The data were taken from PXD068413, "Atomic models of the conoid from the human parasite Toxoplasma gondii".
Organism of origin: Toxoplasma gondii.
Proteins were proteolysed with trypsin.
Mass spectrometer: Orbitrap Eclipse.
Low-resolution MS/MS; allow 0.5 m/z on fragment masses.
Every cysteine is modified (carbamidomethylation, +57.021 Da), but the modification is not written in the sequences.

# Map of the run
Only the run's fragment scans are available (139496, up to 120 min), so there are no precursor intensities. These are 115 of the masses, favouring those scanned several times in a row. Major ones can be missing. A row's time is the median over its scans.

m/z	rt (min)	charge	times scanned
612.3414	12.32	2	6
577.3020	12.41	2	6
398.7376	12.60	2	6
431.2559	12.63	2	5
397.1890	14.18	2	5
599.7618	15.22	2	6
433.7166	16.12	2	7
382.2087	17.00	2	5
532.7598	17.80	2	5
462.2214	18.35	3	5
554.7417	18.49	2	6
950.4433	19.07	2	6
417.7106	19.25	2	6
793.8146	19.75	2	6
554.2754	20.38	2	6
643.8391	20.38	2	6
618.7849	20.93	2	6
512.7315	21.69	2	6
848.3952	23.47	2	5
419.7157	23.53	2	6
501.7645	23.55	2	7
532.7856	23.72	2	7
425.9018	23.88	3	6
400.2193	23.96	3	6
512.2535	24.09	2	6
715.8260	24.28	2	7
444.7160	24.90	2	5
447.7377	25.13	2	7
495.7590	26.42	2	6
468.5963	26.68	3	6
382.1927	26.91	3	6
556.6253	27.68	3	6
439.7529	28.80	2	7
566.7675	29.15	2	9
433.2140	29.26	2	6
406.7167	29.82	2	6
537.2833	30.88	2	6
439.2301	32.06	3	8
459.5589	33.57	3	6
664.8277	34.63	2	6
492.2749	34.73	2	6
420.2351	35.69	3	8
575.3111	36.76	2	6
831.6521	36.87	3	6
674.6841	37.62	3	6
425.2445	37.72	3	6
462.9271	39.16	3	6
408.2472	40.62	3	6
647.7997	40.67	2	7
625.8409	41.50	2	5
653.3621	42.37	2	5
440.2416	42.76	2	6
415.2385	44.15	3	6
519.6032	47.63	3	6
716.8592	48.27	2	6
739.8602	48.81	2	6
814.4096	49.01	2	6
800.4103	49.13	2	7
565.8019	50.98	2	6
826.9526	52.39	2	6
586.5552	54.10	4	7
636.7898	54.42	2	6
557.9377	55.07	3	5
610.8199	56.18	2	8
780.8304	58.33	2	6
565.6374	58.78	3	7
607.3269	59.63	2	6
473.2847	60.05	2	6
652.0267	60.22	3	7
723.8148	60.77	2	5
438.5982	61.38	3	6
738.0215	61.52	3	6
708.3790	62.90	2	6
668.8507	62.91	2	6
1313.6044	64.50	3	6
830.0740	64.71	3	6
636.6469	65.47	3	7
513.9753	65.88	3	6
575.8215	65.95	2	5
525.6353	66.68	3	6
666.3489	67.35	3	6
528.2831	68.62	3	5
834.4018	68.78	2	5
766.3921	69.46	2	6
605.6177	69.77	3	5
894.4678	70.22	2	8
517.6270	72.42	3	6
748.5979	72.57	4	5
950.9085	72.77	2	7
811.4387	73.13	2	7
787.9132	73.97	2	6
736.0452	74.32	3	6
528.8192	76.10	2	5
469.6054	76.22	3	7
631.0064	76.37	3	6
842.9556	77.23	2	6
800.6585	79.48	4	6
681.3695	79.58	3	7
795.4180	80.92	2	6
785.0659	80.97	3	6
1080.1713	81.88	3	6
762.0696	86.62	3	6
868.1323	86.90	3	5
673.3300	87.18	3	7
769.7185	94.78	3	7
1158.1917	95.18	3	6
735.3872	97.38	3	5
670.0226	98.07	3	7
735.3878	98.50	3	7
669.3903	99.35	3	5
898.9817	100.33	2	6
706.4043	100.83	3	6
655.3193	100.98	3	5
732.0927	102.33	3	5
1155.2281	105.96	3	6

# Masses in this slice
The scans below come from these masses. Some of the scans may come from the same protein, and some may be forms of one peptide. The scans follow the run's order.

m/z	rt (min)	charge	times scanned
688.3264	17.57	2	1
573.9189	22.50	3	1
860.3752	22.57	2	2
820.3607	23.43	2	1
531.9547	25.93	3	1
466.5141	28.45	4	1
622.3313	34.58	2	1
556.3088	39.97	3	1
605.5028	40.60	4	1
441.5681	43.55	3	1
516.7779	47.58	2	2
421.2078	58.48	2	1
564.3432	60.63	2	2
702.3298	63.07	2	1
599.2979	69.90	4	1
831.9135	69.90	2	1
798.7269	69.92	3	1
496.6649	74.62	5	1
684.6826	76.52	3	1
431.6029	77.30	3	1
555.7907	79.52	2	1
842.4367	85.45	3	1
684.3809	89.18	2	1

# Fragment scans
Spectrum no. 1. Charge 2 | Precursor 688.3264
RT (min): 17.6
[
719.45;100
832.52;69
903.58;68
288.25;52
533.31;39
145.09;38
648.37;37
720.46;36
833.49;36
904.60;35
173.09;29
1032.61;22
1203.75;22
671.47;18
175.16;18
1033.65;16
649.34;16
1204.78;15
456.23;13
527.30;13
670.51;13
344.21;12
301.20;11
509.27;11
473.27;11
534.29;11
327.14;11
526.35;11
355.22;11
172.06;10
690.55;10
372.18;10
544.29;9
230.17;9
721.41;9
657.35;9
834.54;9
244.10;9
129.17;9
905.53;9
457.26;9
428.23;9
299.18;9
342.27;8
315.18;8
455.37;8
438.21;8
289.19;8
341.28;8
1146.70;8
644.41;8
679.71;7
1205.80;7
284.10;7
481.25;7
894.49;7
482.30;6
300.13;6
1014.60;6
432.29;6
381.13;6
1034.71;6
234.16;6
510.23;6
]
Proposed sequence: TAGNEALADTQER
Probability: 99%
Protein: Transmembrane protein (TGRH88_038960, A0A7J6K0T3)
Explained peaks: 175.16 is y1+, 432.29 is y3+, 533.31 is y4+, 648.37 is y5+, 719.45 is y6+, 832.52 is y7+, 903.58 is y8+, 1032.61 is y9+, 1146.70 is y10+, 1203.75 is y11+, 173.09 is b2+, 230.17 is b3+, 344.21 is b4+, 473.27 is b5+, 544.29 is b6+, 657.35 is b7+, 1014.60 is y9-H2O+, 327.14 is b4-NH3+, 455.37 is b5-H2O+, 456.23 is b5-NH3+, 526.35 is b6-H2O+, 527.30 is b6-NH3+, 145.09 is a2+, 534.29 is y4+ isotope, 649.34 is y5+ isotope, 720.46 is y6+ isotope, 833.49 is y7+ isotope, 904.60 is y8+ isotope, 1033.65 is y9+ isotope, 1204.78 is y11+ isotope

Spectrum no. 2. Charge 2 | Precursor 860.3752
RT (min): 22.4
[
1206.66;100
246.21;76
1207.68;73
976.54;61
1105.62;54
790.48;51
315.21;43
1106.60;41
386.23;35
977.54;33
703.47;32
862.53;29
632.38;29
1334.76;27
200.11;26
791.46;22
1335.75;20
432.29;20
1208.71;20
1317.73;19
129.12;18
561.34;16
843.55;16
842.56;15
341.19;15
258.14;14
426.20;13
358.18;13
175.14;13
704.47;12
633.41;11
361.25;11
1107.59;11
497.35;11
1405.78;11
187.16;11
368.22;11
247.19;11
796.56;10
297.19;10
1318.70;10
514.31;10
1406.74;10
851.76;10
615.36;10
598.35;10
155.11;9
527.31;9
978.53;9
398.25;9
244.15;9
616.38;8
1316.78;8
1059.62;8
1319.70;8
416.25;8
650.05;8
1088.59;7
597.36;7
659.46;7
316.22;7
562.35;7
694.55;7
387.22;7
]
Proposed sequence: GAADAQTEDASAAEADAR
Probability: 99%
Protein: Transmembrane protein (TGRH88_038960, A0A7J6K0T3)
Explained peaks: 175.14 is y1+, 246.21 is y2+, 361.25 is y3+, 432.29 is y4+, 561.34 is y5+, 632.38 is y6+, 703.47 is y7+, 790.48 is y8+, 976.54 is y10+, 1105.62 is y11+, 1206.66 is y12+, 1334.76 is y13+, 1405.78 is y14+, 796.56 is y16++, 129.12 is b2+, 200.11 is b3+, 315.21 is b4+, 386.23 is b5+, 514.31 is b6+, 615.36 is b7+, 843.55 is y9-H2O+, 1317.73 is y13-NH3+, 694.55 is y14-H2O++, 297.19 is b4-H2O+, 368.22 is b5-H2O+, 497.35 is b6-NH3+, 597.36 is b7-H2O+, 598.35 is b7-NH3+, 358.18 is a5+, 851.76 is precursor-H2O++, 387.22 is b5+ isotope, 562.35 is y5+ isotope, 633.41 is y6+ isotope, 704.47 is y7+ isotope, 791.46 is y8+ isotope, 977.54 is y10+ isotope, 1106.60 is y11+ isotope, 1207.68 is y12+ isotope, 1318.70 is y13-NH3+ isotope, 1335.75 is y13+ isotope, 1406.74 is y14+ isotope

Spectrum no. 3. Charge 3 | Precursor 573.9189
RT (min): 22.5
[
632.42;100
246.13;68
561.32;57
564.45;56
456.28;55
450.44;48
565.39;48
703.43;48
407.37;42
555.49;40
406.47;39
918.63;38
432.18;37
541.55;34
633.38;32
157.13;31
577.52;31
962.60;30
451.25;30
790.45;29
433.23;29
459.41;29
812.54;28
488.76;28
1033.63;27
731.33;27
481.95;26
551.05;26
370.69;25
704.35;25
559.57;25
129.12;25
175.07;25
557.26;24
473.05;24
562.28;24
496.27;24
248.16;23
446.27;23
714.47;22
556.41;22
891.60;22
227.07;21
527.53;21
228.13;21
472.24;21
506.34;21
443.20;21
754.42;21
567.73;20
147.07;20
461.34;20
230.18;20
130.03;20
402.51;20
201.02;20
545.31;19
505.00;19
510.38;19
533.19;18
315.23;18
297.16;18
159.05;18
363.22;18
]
The same neutral mass as scan 2, in a different charge state and at about the same time. The peaks in common include scan 2's b4+, y1+, y2+, y4+, y5+, y6+, y7+ and y8+.
Proposed sequence: GAADAQTEDASAAEADAR
Probability: 99%
Protein: Transmembrane protein (TGRH88_038960, A0A7J6K0T3)
Explained peaks: 175.07 is y1+, 246.13 is y2+, 432.18 is y4+, 561.32 is y5+, 632.42 is y6+, 703.43 is y7+, 790.45 is y8+, 488.76 is y10++, 129.12 is b2+, 315.23 is b4+, 157.13 is y1-H2O+, 297.16 is b4-H2O+, 496.27 is b6-H2O+, 562.28 is y5+ isotope, 633.38 is y6+ isotope, 704.35 is y7+ isotope

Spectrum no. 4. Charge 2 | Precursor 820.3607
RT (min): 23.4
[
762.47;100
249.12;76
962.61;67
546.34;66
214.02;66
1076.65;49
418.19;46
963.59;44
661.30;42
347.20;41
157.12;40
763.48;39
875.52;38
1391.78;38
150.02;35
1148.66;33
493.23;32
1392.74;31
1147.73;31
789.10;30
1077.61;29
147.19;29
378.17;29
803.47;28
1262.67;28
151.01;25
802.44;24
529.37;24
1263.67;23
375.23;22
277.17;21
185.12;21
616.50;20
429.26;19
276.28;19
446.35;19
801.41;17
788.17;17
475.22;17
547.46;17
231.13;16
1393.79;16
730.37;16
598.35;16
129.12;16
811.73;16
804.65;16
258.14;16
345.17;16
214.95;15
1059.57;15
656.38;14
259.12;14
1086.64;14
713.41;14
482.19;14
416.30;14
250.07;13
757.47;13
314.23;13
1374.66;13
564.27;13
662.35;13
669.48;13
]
Proposed sequence: TM[Oxidation]EDANSITDQAAEK
Probability: 99%
Protein: Polypeptide n-acetylgalactosaminyltransferase 12, putative (TGME49_258770, A0A125YYQ7)
Explained peaks: 147.19 is y1+, 276.28 is y2+, 347.20 is y3+, 418.19 is y4+, 546.34 is y5+, 762.47 is y7+, 875.52 is y8+, 962.61 is y9+, 1076.65 is y10+, 1147.73 is y11+, 1262.67 is y12+, 1391.78 is y13+, 249.12 is b2+, 378.17 is b3+, 493.23 is b4+, 564.27 is b5+, 129.12 is y1-H2O+, 258.14 is y2-H2O+, 529.37 is y5-NH3+, 1059.57 is y10-NH3+, 1374.66 is y13-NH3+, 231.13 is b2-H2O+, 475.22 is b4-H2O+, 661.30 is y6+ or b6-NH3+, 811.73 is precursor-H2O++, 547.46 is y5+ isotope, 763.48 is y7+ isotope, 963.59 is y9+ isotope, 1077.61 is y10+ isotope, 1263.67 is y12+ isotope, 1392.74 is y13+ isotope

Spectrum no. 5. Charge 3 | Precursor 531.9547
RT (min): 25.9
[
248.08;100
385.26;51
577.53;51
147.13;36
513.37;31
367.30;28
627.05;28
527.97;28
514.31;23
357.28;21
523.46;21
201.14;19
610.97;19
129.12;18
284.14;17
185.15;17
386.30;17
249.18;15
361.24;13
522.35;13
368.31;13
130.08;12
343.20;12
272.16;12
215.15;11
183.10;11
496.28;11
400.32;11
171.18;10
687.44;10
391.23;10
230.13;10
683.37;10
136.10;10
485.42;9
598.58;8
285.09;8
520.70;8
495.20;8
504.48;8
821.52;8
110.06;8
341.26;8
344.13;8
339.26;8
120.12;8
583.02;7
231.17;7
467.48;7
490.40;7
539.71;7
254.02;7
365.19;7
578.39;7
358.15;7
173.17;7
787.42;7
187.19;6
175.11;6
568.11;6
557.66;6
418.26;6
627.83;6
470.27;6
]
Proposed sequence: EVIVVDDHSDKPIK
Probability: 99%
Protein: Polypeptide n-acetylgalactosaminyltransferase 12, putative (TGME49_258770, A0A125YYQ7)
Explained peaks: 147.13 is y1+, 357.28 is y3+, 485.42 is y4+, 687.44 is y6+, 470.27 is y8++, 527.97 is y9++, 577.53 is y10++, 385.26 is y10+++, 627.05 is y11++, 683.37 is y12++, 129.12 is y1-H2O+, 339.26 is y3-H2O+, 522.35 is b5-H2O+, 201.14 is a2+, 110.06 is immonium H, 358.15 is y3+ isotope

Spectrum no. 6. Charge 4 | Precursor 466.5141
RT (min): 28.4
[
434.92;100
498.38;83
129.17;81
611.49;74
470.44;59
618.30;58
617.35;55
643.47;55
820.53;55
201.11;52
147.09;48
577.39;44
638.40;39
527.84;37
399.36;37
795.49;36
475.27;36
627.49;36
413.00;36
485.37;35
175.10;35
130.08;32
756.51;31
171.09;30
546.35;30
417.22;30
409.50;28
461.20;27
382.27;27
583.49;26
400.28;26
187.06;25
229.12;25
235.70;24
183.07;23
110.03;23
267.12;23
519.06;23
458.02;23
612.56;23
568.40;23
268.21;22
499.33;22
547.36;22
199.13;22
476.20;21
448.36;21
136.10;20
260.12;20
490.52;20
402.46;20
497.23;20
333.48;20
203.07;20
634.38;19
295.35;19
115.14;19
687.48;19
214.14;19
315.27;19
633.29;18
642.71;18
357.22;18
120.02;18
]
Against scan 5, this peptide measures about 269.19 Da heavier. Shared peaks include that scan's y1+, y3+, y4+, y6+, y8++, y9++ and y10++.
Proposed sequence: IREVIVVDDHSDKPIK
Probability: 99%
Protein: Polypeptide n-acetylgalactosaminyltransferase 12, putative (TGME49_258770, A0A125YYQ7)
Explained peaks: 147.09 is y1+, 260.12 is y2+, 357.22 is y3+, 485.37 is y4+, 687.48 is y6+, 470.44 is y8++, 527.84 is y9++, 577.39 is y10++, 399.36 is b3+, 498.38 is b4+, 611.49 is b5+, 129.17 is y1-H2O+, 382.27 is b3-NH3+, 583.49 is a5+ or y5-NH3+, 110.03 is immonium H, 499.33 is b4+ isotope, 612.56 is b5+ isotope

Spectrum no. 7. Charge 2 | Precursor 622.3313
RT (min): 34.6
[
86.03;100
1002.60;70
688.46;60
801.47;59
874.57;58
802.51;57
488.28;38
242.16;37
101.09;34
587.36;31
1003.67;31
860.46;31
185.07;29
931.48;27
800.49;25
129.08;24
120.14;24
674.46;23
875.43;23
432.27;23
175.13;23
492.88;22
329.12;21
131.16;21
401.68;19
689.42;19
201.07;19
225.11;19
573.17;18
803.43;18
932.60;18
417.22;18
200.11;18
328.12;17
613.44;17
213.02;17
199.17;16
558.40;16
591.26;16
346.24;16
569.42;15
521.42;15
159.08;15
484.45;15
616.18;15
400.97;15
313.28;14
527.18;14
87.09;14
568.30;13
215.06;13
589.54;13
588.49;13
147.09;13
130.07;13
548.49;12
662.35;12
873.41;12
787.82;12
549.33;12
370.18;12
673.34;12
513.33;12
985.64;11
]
Proposed sequence: LQQWTVAAGNR
Probability: 99%
Protein: Polypeptide n-acetylgalactosaminyltransferase 12, putative (TGME49_258770, A0A125YYQ7)
Explained peaks: 175.13 is y1+, 346.24 is y3+, 417.22 is y4+, 488.28 is y5+, 587.36 is y6+, 688.46 is y7+, 874.57 is y8+, 1002.60 is y9+, 242.16 is b2+, 370.18 is b3+, 328.12 is y3-H2O+, 225.11 is b2-NH3+, 613.44 is precursor-H2O++, 159.08 is immonium W, 588.49 is y6+ isotope, 689.42 is y7+ isotope, 875.43 is y8+ isotope, 1003.67 is y9+ isotope

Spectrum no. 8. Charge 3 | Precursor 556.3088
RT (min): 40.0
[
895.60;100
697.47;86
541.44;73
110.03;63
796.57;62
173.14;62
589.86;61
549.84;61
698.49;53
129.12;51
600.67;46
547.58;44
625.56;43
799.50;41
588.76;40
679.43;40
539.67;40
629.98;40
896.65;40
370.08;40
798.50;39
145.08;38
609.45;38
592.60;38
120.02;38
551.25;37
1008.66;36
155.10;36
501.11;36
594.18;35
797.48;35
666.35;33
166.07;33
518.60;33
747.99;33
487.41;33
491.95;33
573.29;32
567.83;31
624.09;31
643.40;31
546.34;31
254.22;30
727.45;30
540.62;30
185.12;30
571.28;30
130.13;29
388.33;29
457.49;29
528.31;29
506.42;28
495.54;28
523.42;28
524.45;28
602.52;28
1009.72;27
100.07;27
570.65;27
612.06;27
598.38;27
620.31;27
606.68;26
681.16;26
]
Proposed sequence: ATVDNSAIVVGVHGTVK
Probability: 99%
Protein: Polypeptide n-acetylgalactosaminyltransferase 12, putative (TGME49_258770, A0A125YYQ7)
Explained peaks: 541.44 is y5+, 697.47 is y7+, 796.57 is y8+, 895.60 is y9+, 1008.66 is y10+, 747.99 is y15++, 798.50 is y16++, 173.14 is b2+, 129.12 is y1-H2O+, 523.42 is y5-H2O+, 254.22 is b3-H2O+, 571.28 is b6-NH3+, 145.08 is a2+, 110.03 is immonium H, 797.48 is y8+ isotope, 896.65 is y9+ isotope, 1009.72 is y10+ isotope

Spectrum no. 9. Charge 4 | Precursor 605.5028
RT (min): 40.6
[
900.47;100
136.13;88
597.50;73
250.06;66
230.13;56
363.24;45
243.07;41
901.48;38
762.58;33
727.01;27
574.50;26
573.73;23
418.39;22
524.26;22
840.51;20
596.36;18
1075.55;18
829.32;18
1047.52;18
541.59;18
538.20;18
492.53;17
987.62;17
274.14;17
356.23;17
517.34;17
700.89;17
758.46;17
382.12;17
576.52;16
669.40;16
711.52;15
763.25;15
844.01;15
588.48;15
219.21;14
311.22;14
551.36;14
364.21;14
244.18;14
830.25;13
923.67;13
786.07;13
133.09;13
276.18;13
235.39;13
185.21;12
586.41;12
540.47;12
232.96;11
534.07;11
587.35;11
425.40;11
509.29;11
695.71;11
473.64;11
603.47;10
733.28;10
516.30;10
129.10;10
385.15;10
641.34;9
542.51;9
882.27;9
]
Proposed sequence: not identified

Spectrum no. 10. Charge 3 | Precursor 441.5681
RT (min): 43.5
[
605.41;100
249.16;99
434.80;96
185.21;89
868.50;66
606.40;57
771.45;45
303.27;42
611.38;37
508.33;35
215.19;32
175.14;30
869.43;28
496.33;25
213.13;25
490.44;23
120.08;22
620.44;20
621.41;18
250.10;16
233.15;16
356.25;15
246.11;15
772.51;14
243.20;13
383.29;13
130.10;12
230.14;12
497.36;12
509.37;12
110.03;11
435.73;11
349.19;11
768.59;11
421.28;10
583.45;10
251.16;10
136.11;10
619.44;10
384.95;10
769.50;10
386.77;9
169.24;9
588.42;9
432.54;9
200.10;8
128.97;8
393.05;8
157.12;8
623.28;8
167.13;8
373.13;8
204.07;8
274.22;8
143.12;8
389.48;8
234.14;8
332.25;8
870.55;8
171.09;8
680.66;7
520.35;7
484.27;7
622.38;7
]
Proposed sequence: LVLEPCDLHAR
Probability: 99%
Protein: Polypeptide n-acetylgalactosaminyltransferase 12, putative (TGME49_258770, A0A125YYQ7)
Explained peaks: 175.14 is y1+, 246.11 is y2+, 383.29 is y3+, 496.33 is y4+, 611.38 is y5+, 771.45 is y6+, 868.50 is y7+, 434.80 is y7++, 605.41 is y10++, 213.13 is b2+, 157.12 is y1-H2O+, 185.21 is a2+, 110.03 is immonium H, 772.51 is y6+ isotope, 869.43 is y7+ isotope

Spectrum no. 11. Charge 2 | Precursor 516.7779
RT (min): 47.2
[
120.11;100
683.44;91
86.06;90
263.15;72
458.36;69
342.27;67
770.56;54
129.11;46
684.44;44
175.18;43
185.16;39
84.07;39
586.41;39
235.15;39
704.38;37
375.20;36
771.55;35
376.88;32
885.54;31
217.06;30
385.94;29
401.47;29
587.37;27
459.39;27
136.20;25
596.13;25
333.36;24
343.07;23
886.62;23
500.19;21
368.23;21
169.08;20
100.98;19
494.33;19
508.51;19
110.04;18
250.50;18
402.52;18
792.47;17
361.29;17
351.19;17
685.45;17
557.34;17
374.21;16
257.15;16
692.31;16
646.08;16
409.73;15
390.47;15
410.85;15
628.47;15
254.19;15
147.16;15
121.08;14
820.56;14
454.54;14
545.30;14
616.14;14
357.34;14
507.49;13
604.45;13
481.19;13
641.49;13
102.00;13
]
Proposed sequence: FDSPQGLIR
Probability: 99%
Protein: Polypeptide n-acetylgalactosaminyltransferase 12, putative (TGME49_258770, A0A125YYQ7)
Explained peaks: 175.18 is y1+, 401.47 is y3+, 458.36 is y4+, 586.41 is y5+, 683.44 is y6+, 342.27 is y6++, 770.56 is y7+, 385.94 is y7++, 885.54 is y8+, 263.15 is b2+, 557.34 is b5-H2O+, 235.15 is a2+, 86.06 is immonium L/I, 459.39 is y4+ isotope, 684.44 is y6+ isotope, 886.62 is y8+ isotope

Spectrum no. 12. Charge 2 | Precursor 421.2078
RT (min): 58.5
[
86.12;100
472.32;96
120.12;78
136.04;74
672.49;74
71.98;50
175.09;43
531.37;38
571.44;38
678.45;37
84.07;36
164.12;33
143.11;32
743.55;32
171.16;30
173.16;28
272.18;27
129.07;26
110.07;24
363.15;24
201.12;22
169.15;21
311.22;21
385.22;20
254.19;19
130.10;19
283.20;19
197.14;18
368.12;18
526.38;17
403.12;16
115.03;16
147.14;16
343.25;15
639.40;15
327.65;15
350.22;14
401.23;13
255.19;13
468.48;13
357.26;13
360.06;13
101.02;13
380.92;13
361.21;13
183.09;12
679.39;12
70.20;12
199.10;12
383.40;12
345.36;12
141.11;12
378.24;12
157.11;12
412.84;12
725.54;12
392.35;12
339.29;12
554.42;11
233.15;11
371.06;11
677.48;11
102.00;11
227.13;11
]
Proposed sequence: unassigned

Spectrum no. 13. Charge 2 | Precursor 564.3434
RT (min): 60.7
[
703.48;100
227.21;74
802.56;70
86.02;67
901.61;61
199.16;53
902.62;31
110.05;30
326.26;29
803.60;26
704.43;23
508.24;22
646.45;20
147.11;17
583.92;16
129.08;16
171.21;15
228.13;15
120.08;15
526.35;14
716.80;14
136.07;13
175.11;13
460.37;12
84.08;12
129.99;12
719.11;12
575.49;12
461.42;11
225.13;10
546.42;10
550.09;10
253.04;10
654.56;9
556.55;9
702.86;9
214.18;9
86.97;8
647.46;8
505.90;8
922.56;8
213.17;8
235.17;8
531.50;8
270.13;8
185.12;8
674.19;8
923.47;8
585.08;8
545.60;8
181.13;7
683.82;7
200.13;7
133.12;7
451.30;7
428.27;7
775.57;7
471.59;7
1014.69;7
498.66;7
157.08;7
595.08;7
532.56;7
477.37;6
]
Proposed sequence: ILVVGADALTR
Probability: 99%
Protein: Beta-ketoacyl-acyl carrier protein synthase III, putative (TGME49_231890, S8F632)
Explained peaks: 175.11 is y1+, 460.37 is y4+, 575.49 is y5+, 646.45 is y6+, 703.48 is y7+, 802.56 is y8+, 901.61 is y9+, 451.30 is y9++, 1014.69 is y10+, 227.21 is b2+, 326.26 is b3+, 199.16 is a2+, 647.46 is y6+ isotope, 704.43 is y7+ isotope, 803.60 is y8+ isotope, 902.62 is y9+ isotope

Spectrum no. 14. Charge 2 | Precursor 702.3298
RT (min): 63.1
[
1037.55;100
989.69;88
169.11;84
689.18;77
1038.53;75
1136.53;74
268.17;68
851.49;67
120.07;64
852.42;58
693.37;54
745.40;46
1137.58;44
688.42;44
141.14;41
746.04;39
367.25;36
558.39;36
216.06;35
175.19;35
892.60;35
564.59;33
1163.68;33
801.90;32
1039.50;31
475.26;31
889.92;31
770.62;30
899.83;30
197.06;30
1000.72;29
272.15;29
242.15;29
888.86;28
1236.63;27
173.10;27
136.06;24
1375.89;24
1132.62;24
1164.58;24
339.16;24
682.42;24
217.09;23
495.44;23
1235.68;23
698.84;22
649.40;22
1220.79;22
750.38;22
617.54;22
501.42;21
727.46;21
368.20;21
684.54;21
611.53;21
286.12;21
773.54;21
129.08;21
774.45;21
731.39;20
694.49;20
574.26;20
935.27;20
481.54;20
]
Proposed sequence: APVVWTCDWNR
Probability: 99%
Protein: Polypeptide n-acetylgalactosaminyltransferase 12, putative (TGME49_258770, A0A125YYQ7)
Explained peaks: 175.19 is y1+, 475.26 is y3+, 750.38 is y5+, 851.49 is y6+, 1037.55 is y7+, 1136.53 is y8+, 1235.68 is y9+, 169.11 is b2+, 268.17 is b3+, 367.25 is b4+, 272.15 is y2-NH3+, 141.14 is a2+, 693.37 is precursor-H2O++, 1038.53 is y7+ isotope, 1137.58 is y8+ isotope

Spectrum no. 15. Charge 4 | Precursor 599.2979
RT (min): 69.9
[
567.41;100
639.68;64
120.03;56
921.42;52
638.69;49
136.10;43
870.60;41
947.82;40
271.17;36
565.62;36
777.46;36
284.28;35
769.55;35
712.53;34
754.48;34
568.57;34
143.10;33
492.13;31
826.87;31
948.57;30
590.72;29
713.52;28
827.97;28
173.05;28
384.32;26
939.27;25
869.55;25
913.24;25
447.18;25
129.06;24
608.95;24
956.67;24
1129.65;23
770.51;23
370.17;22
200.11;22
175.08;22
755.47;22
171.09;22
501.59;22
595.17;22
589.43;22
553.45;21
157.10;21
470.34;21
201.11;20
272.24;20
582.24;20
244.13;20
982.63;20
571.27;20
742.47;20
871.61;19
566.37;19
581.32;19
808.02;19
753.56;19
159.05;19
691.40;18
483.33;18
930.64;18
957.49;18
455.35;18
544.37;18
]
Proposed sequence: VAGAAIATSDNFFFLDGHCRPK
Probability: 99%
Protein: Polypeptide n-acetylgalactosaminyltransferase 12, putative (TGME49_258770, A0A125YYQ7)
Explained peaks: 244.13 is y2+, 754.48 is y6+, 869.55 is y7+, 982.63 is y8+, 1129.65 is y9+, 565.62 is y9++, 712.53 is y11++, 769.55 is y12++, 826.87 is y13++, 870.60 is y14++, 921.42 is y15++, 956.67 is y16++, 171.09 is b2+, 370.17 is b5+, 483.33 is b6+, 742.47 is b9+, 129.06 is y1-H2O+, 143.10 is a2+, 200.11 is a3+, 595.17 is precursor-H2O++++, 120.03 is immonium F

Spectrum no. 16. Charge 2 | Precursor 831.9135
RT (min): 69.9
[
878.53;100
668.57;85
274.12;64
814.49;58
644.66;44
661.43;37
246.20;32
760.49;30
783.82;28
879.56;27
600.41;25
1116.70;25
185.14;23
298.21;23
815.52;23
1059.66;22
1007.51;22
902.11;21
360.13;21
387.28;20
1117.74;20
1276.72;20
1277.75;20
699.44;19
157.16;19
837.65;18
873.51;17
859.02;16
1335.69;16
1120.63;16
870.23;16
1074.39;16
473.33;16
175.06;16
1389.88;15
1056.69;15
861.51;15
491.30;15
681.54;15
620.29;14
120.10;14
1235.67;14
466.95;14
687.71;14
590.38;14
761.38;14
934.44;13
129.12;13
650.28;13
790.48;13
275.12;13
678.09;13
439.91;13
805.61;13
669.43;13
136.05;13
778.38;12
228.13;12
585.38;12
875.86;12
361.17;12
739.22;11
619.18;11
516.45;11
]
Proposed sequence: SWLCGGEIVAVQESK
Probability: 99%
Protein: Polypeptide n-acetylgalactosaminyltransferase 12, putative (TGME49_258770, A0A125YYQ7)
Explained peaks: 491.30 is y4+, 590.38 is y5+, 661.43 is y6+, 760.49 is y7+, 873.51 is y8+, 1059.66 is y10+, 1116.70 is y11+, 1276.72 is y12+, 1389.88 is y13+, 274.12 is b2+, 387.28 is b3+, 790.48 is b7+, 129.12 is y1-H2O+, 473.33 is y4-H2O+, 246.20 is a2+, 761.38 is y7+ isotope, 1117.74 is y11+ isotope, 1277.75 is y12+ isotope

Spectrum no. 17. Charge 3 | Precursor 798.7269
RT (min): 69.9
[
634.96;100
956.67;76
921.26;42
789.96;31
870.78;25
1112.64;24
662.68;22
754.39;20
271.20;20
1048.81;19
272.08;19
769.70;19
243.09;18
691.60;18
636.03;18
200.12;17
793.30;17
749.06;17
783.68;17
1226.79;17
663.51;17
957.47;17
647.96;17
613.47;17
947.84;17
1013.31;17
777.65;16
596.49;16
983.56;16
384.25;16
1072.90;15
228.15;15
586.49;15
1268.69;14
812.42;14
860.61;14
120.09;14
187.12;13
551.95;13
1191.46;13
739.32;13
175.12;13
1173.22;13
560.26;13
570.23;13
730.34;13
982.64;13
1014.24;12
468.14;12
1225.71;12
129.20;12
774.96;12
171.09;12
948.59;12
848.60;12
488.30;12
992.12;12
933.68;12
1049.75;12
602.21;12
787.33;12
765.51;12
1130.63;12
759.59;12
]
Same neutral mass as scan 15, in a different charge state and at about the same time. The peaks in common include that scan's b2+, y6+, y8+, y12++, y14++, y15++ and y16++.
Proposed sequence: VAGAAIATSDNFFFLDGHCRPK
Probability: 99%
Protein: Polypeptide n-acetylgalactosaminyltransferase 12, putative (TGME49_258770, A0A125YYQ7)
Explained peaks: 560.26 is y4+, 754.39 is y6+, 982.64 is y8+, 769.70 is y12++, 870.78 is y14++, 921.26 is y15++, 956.67 is y16++, 1013.31 is y17++, 1048.81 is y18++, 1112.64 is y20++, 171.09 is b2+, 228.15 is b3+, 129.20 is y1-H2O+, 200.12 is a3+, 271.20 is a4+, 120.09 is immonium F

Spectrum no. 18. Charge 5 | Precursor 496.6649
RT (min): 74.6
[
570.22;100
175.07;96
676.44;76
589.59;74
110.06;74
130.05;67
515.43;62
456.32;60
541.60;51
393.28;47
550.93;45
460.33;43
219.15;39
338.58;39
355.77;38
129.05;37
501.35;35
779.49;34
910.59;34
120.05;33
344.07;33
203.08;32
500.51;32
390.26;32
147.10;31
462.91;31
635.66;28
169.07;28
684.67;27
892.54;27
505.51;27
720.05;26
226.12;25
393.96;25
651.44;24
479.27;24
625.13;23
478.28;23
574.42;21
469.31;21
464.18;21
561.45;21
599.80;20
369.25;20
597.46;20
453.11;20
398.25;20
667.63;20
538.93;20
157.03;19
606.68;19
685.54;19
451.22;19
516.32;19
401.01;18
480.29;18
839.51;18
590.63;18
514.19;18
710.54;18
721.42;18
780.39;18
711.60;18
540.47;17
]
Proposed sequence: DSPQTHSLDLHAPAVAELHSLLK
Probability: 99%
Protein: Polypeptide n-acetylgalactosaminyltransferase 12, putative (TGME49_258770, A0A125YYQ7)
Explained peaks: 147.10 is y1+, 460.33 is y4+, 597.46 is y5+, 710.54 is y6+, 355.77 is y6++, 839.51 is y7+, 910.59 is y8+, 505.51 is y9++, 589.59 is y11++, 393.28 is y11+++, 625.13 is y12++, 462.91 is y13+++, 500.51 is y14+++, 203.08 is b2+, 129.05 is y1-H2O+, 892.54 is y8-H2O+, 175.07 is a2+, 538.93 is y15+++ or b10-H2O++, 110.06 is immonium H

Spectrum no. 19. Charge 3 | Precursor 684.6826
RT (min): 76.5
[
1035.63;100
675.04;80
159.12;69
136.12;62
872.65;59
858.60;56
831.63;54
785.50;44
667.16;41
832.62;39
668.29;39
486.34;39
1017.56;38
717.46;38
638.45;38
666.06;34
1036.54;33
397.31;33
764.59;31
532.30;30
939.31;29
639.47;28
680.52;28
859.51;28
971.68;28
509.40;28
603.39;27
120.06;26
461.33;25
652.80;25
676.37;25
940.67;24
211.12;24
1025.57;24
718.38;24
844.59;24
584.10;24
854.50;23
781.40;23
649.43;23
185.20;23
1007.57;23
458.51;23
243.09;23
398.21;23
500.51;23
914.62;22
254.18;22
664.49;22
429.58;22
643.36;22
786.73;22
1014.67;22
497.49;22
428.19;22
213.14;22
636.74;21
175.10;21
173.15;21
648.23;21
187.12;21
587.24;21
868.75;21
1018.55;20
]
Proposed sequence: RPPSSLFSYWNNAASNLK
Probability: 99%
Protein: Transmembrane protein (TGRH88_038960, A0A7J6K0T3)
Explained peaks: 461.33 is y4+, 532.30 is y5+, 603.39 is y6+, 717.46 is y7+, 831.63 is y8+, 1017.56 is y9+, 764.59 is y13++, 254.18 is b2+, 638.45 is b6+, 785.50 is b7+, 872.65 is b8+, 1035.63 is b9+, 500.51 is y9-H2O++, 854.50 is b8-H2O+, 844.59 is a8+, 509.40 is y9++ or b9-H2O++, 120.06 is immonium F, 136.12 is immonium Y, 159.12 is immonium W, 1018.55 is y9+ isotope, 1036.54 is b9+ isotope

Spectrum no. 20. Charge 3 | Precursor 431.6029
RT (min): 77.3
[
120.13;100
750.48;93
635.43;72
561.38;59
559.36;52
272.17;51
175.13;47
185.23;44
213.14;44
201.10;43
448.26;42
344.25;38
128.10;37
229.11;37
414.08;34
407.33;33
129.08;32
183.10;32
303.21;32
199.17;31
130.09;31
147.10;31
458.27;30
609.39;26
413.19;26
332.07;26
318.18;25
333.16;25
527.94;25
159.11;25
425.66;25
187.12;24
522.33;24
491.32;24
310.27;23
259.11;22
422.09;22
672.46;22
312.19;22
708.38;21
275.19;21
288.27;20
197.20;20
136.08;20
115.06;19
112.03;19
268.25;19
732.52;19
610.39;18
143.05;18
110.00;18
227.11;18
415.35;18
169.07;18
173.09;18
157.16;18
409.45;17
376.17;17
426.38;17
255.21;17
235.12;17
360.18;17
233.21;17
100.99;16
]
Proposed sequence: IVVLPVLTGEPR
Probability: 99%
Protein: Polypeptide n-acetylgalactosaminyltransferase 12, putative (TGME49_258770, A0A125YYQ7)
Explained peaks: 175.13 is y1+, 272.17 is y2+, 201.10 is y3++, 458.27 is y4+, 559.36 is y5+, 672.46 is y6+, 491.32 is y9++, 213.14 is b2+, 312.19 is b3+, 522.33 is b5+, 157.16 is y1-H2O+, 407.33 is b4-H2O+, 409.45 is b8-H2O++, 185.23 is a2+

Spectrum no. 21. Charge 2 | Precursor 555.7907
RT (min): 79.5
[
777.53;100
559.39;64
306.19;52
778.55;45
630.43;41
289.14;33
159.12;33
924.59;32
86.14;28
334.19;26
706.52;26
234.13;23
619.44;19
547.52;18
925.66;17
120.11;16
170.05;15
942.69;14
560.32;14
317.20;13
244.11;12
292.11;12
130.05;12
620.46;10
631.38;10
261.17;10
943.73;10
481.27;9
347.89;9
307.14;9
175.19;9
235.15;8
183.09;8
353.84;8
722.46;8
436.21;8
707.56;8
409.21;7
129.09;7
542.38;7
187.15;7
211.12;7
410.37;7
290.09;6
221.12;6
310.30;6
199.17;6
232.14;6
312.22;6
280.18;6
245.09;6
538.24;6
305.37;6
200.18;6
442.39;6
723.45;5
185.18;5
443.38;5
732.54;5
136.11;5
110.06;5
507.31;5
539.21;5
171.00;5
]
Proposed sequence: WFFAPLSSR
Probability: 99%
Protein: Polypeptide n-acetylgalactosaminyltransferase 12, putative (TGME49_258770, A0A125YYQ7)
Explained peaks: 175.19 is y1+, 559.39 is y5+, 280.18 is y5++, 630.43 is y6+, 777.53 is y7+, 924.59 is y8+, 334.19 is b2+, 481.27 is b3+, 244.11 is y2-H2O+, 542.38 is y5-NH3+, 317.20 is b2-NH3+, 306.19 is a2+, 86.14 is immonium L/I, 120.11 is immonium F, 560.32 is y5+ isotope, 778.55 is y7+ isotope, 925.66 is y8+ isotope

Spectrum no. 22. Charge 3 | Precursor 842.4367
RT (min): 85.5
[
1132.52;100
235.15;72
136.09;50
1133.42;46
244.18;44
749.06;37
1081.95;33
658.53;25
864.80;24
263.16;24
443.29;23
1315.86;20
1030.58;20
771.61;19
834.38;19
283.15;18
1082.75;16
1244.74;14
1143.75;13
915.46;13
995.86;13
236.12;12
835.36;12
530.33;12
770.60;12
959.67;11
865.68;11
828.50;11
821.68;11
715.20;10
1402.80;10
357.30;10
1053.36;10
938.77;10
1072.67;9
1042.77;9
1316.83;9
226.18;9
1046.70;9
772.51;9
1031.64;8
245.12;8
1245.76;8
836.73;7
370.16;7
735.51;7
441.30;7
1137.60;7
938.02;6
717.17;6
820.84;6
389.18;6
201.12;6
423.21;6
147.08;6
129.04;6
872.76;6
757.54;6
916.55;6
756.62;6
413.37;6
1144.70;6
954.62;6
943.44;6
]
Proposed sequence: YVTGDDFSVIIPVRNEEAYLPK
Probability: 99%
Protein: Polypeptide n-acetylgalactosaminyltransferase 12, putative (TGME49_258770, A0A125YYQ7)
Explained peaks: 147.08 is y1+, 244.18 is y2+, 357.30 is y3+, 1315.86 is y11+, 658.53 is y11++, 715.20 is y12++, 771.61 is y13++, 820.84 is y14++, 864.80 is y15++, 938.02 is y16++, 995.86 is y17++, 1053.36 is y18++, 1081.95 is y19++, 1132.52 is y20++, 263.16 is b2+, 443.29 is b8++, 129.04 is y1-H2O+, 226.18 is y2-H2O+, 1072.67 is y19-H2O++, 235.15 is a2+, 836.73 is precursor-H2O+++, 136.09 is immonium Y, 1316.83 is y11+ isotope

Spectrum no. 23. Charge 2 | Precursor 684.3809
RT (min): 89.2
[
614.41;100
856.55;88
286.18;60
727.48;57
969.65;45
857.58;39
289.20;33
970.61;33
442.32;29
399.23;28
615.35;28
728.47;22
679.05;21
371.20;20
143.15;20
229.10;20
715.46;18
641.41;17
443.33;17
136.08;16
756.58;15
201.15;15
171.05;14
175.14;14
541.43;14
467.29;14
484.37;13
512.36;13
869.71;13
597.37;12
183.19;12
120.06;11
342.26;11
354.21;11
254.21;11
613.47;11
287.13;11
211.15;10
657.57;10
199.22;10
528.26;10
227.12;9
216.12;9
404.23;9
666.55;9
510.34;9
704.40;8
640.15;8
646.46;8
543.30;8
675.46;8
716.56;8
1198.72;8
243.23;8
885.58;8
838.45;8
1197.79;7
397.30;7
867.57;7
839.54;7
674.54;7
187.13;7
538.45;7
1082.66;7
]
Proposed sequence: GLDLLELPIDNR
Probability: 99%
Protein: Iron-sulfur assembly ATPase (TGME49_225800, S8F0T3)
Explained peaks: 175.14 is y1+, 289.20 is y2+, 404.23 is y3+, 614.41 is y5+, 727.48 is y6+, 856.55 is y7+, 969.65 is y8+, 1082.66 is y9+, 1197.79 is y10+, 171.05 is b2+, 286.18 is b3+, 399.23 is b4+, 512.36 is b5+, 641.41 is b6+, 597.37 is y5-NH3+, 838.45 is y7-H2O+, 143.15 is a2+, 371.20 is a4+, 484.37 is a5+, 675.46 is precursor-H2O++, 615.35 is y5+ isotope, 728.47 is y6+ isotope, 857.58 is y7+ isotope, 970.61 is y8+ isotope

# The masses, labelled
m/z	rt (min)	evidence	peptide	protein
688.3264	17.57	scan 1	TAGNEALADTQER	Transmembrane protein (A0A7J6K0T3)
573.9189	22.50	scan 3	GAADAQTEDASAAEADAR	Transmembrane protein (A0A7J6K0T3)
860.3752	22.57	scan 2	GAADAQTEDASAAEADAR	Transmembrane protein (A0A7J6K0T3)
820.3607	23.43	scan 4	TM[Oxidation]EDANSITDQAAEK	Polypeptide n-acetylgalactosaminyltransferase 12, putative (A0A125YYQ7)
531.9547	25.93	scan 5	EVIVVDDHSDKPIK	Polypeptide n-acetylgalactosaminyltransferase 12, putative (A0A125YYQ7)
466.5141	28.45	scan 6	IREVIVVDDHSDKPIK	Polypeptide n-acetylgalactosaminyltransferase 12, putative (A0A125YYQ7)
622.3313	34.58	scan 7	LQQWTVAAGNR	Polypeptide n-acetylgalactosaminyltransferase 12, putative (A0A125YYQ7)
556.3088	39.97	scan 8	ATVDNSAIVVGVHGTVK	Polypeptide n-acetylgalactosaminyltransferase 12, putative (A0A125YYQ7)
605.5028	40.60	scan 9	unlabelled	-
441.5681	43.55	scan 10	LVLEPCDLHAR	Polypeptide n-acetylgalactosaminyltransferase 12, putative (A0A125YYQ7)
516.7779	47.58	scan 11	FDSPQGLIR	Polypeptide n-acetylgalactosaminyltransferase 12, putative (A0A125YYQ7)
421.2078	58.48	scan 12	unlabelled	-
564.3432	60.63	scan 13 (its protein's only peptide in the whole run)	ILVVGADALTR	Beta-ketoacyl-acyl carrier protein synthase III, putative (S8F632) (rests on one peptide)
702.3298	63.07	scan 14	APVVWTCDWNR	Polypeptide n-acetylgalactosaminyltransferase 12, putative (A0A125YYQ7)
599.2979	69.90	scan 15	VAGAAIATSDNFFFLDGHCRPK	Polypeptide n-acetylgalactosaminyltransferase 12, putative (A0A125YYQ7)
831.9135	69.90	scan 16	SWLCGGEIVAVQESK	Polypeptide n-acetylgalactosaminyltransferase 12, putative (A0A125YYQ7)
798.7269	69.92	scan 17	VAGAAIATSDNFFFLDGHCRPK	Polypeptide n-acetylgalactosaminyltransferase 12, putative (A0A125YYQ7)
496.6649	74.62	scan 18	DSPQTHSLDLHAPAVAELHSLLK	Polypeptide n-acetylgalactosaminyltransferase 12, putative (A0A125YYQ7)
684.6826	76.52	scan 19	RPPSSLFSYWNNAASNLK	Transmembrane protein (A0A7J6K0T3)
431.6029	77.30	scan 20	IVVLPVLTGEPR	Polypeptide n-acetylgalactosaminyltransferase 12, putative (A0A125YYQ7)
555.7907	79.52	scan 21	WFFAPLSSR	Polypeptide n-acetylgalactosaminyltransferase 12, putative (A0A125YYQ7)
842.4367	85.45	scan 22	YVTGDDFSVIIPVRNEEAYLPK	Polypeptide n-acetylgalactosaminyltransferase 12, putative (A0A125YYQ7)
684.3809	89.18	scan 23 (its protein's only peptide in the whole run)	GLDLLELPIDNR	Iron-sulfur assembly ATPase (S8F0T3) (rests on one peptide)

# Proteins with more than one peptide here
- Scans 1, 2, 3 and 19: 3 peptides of Transmembrane protein (TGRH88_038960, A0A7J6K0T3). These scans cover residues 461-478, 583-595 and 611-628 of its 649 residues.
- Scans 4, 5, 6, 7, 8, 10, 11, 14, 15, 16, 17, 18, 20, 21 and 22: 14 peptides of Polypeptide n-acetylgalactosaminyltransferase 12, putative (TGME49_258770, A0A125YYQ7). These scans cover residues 74-96, 107-123, 136-169, 183-198, 218-226, 229-250, 348-362, 479-500, 521-531, 654-662 and 667-681 of its 692 residues.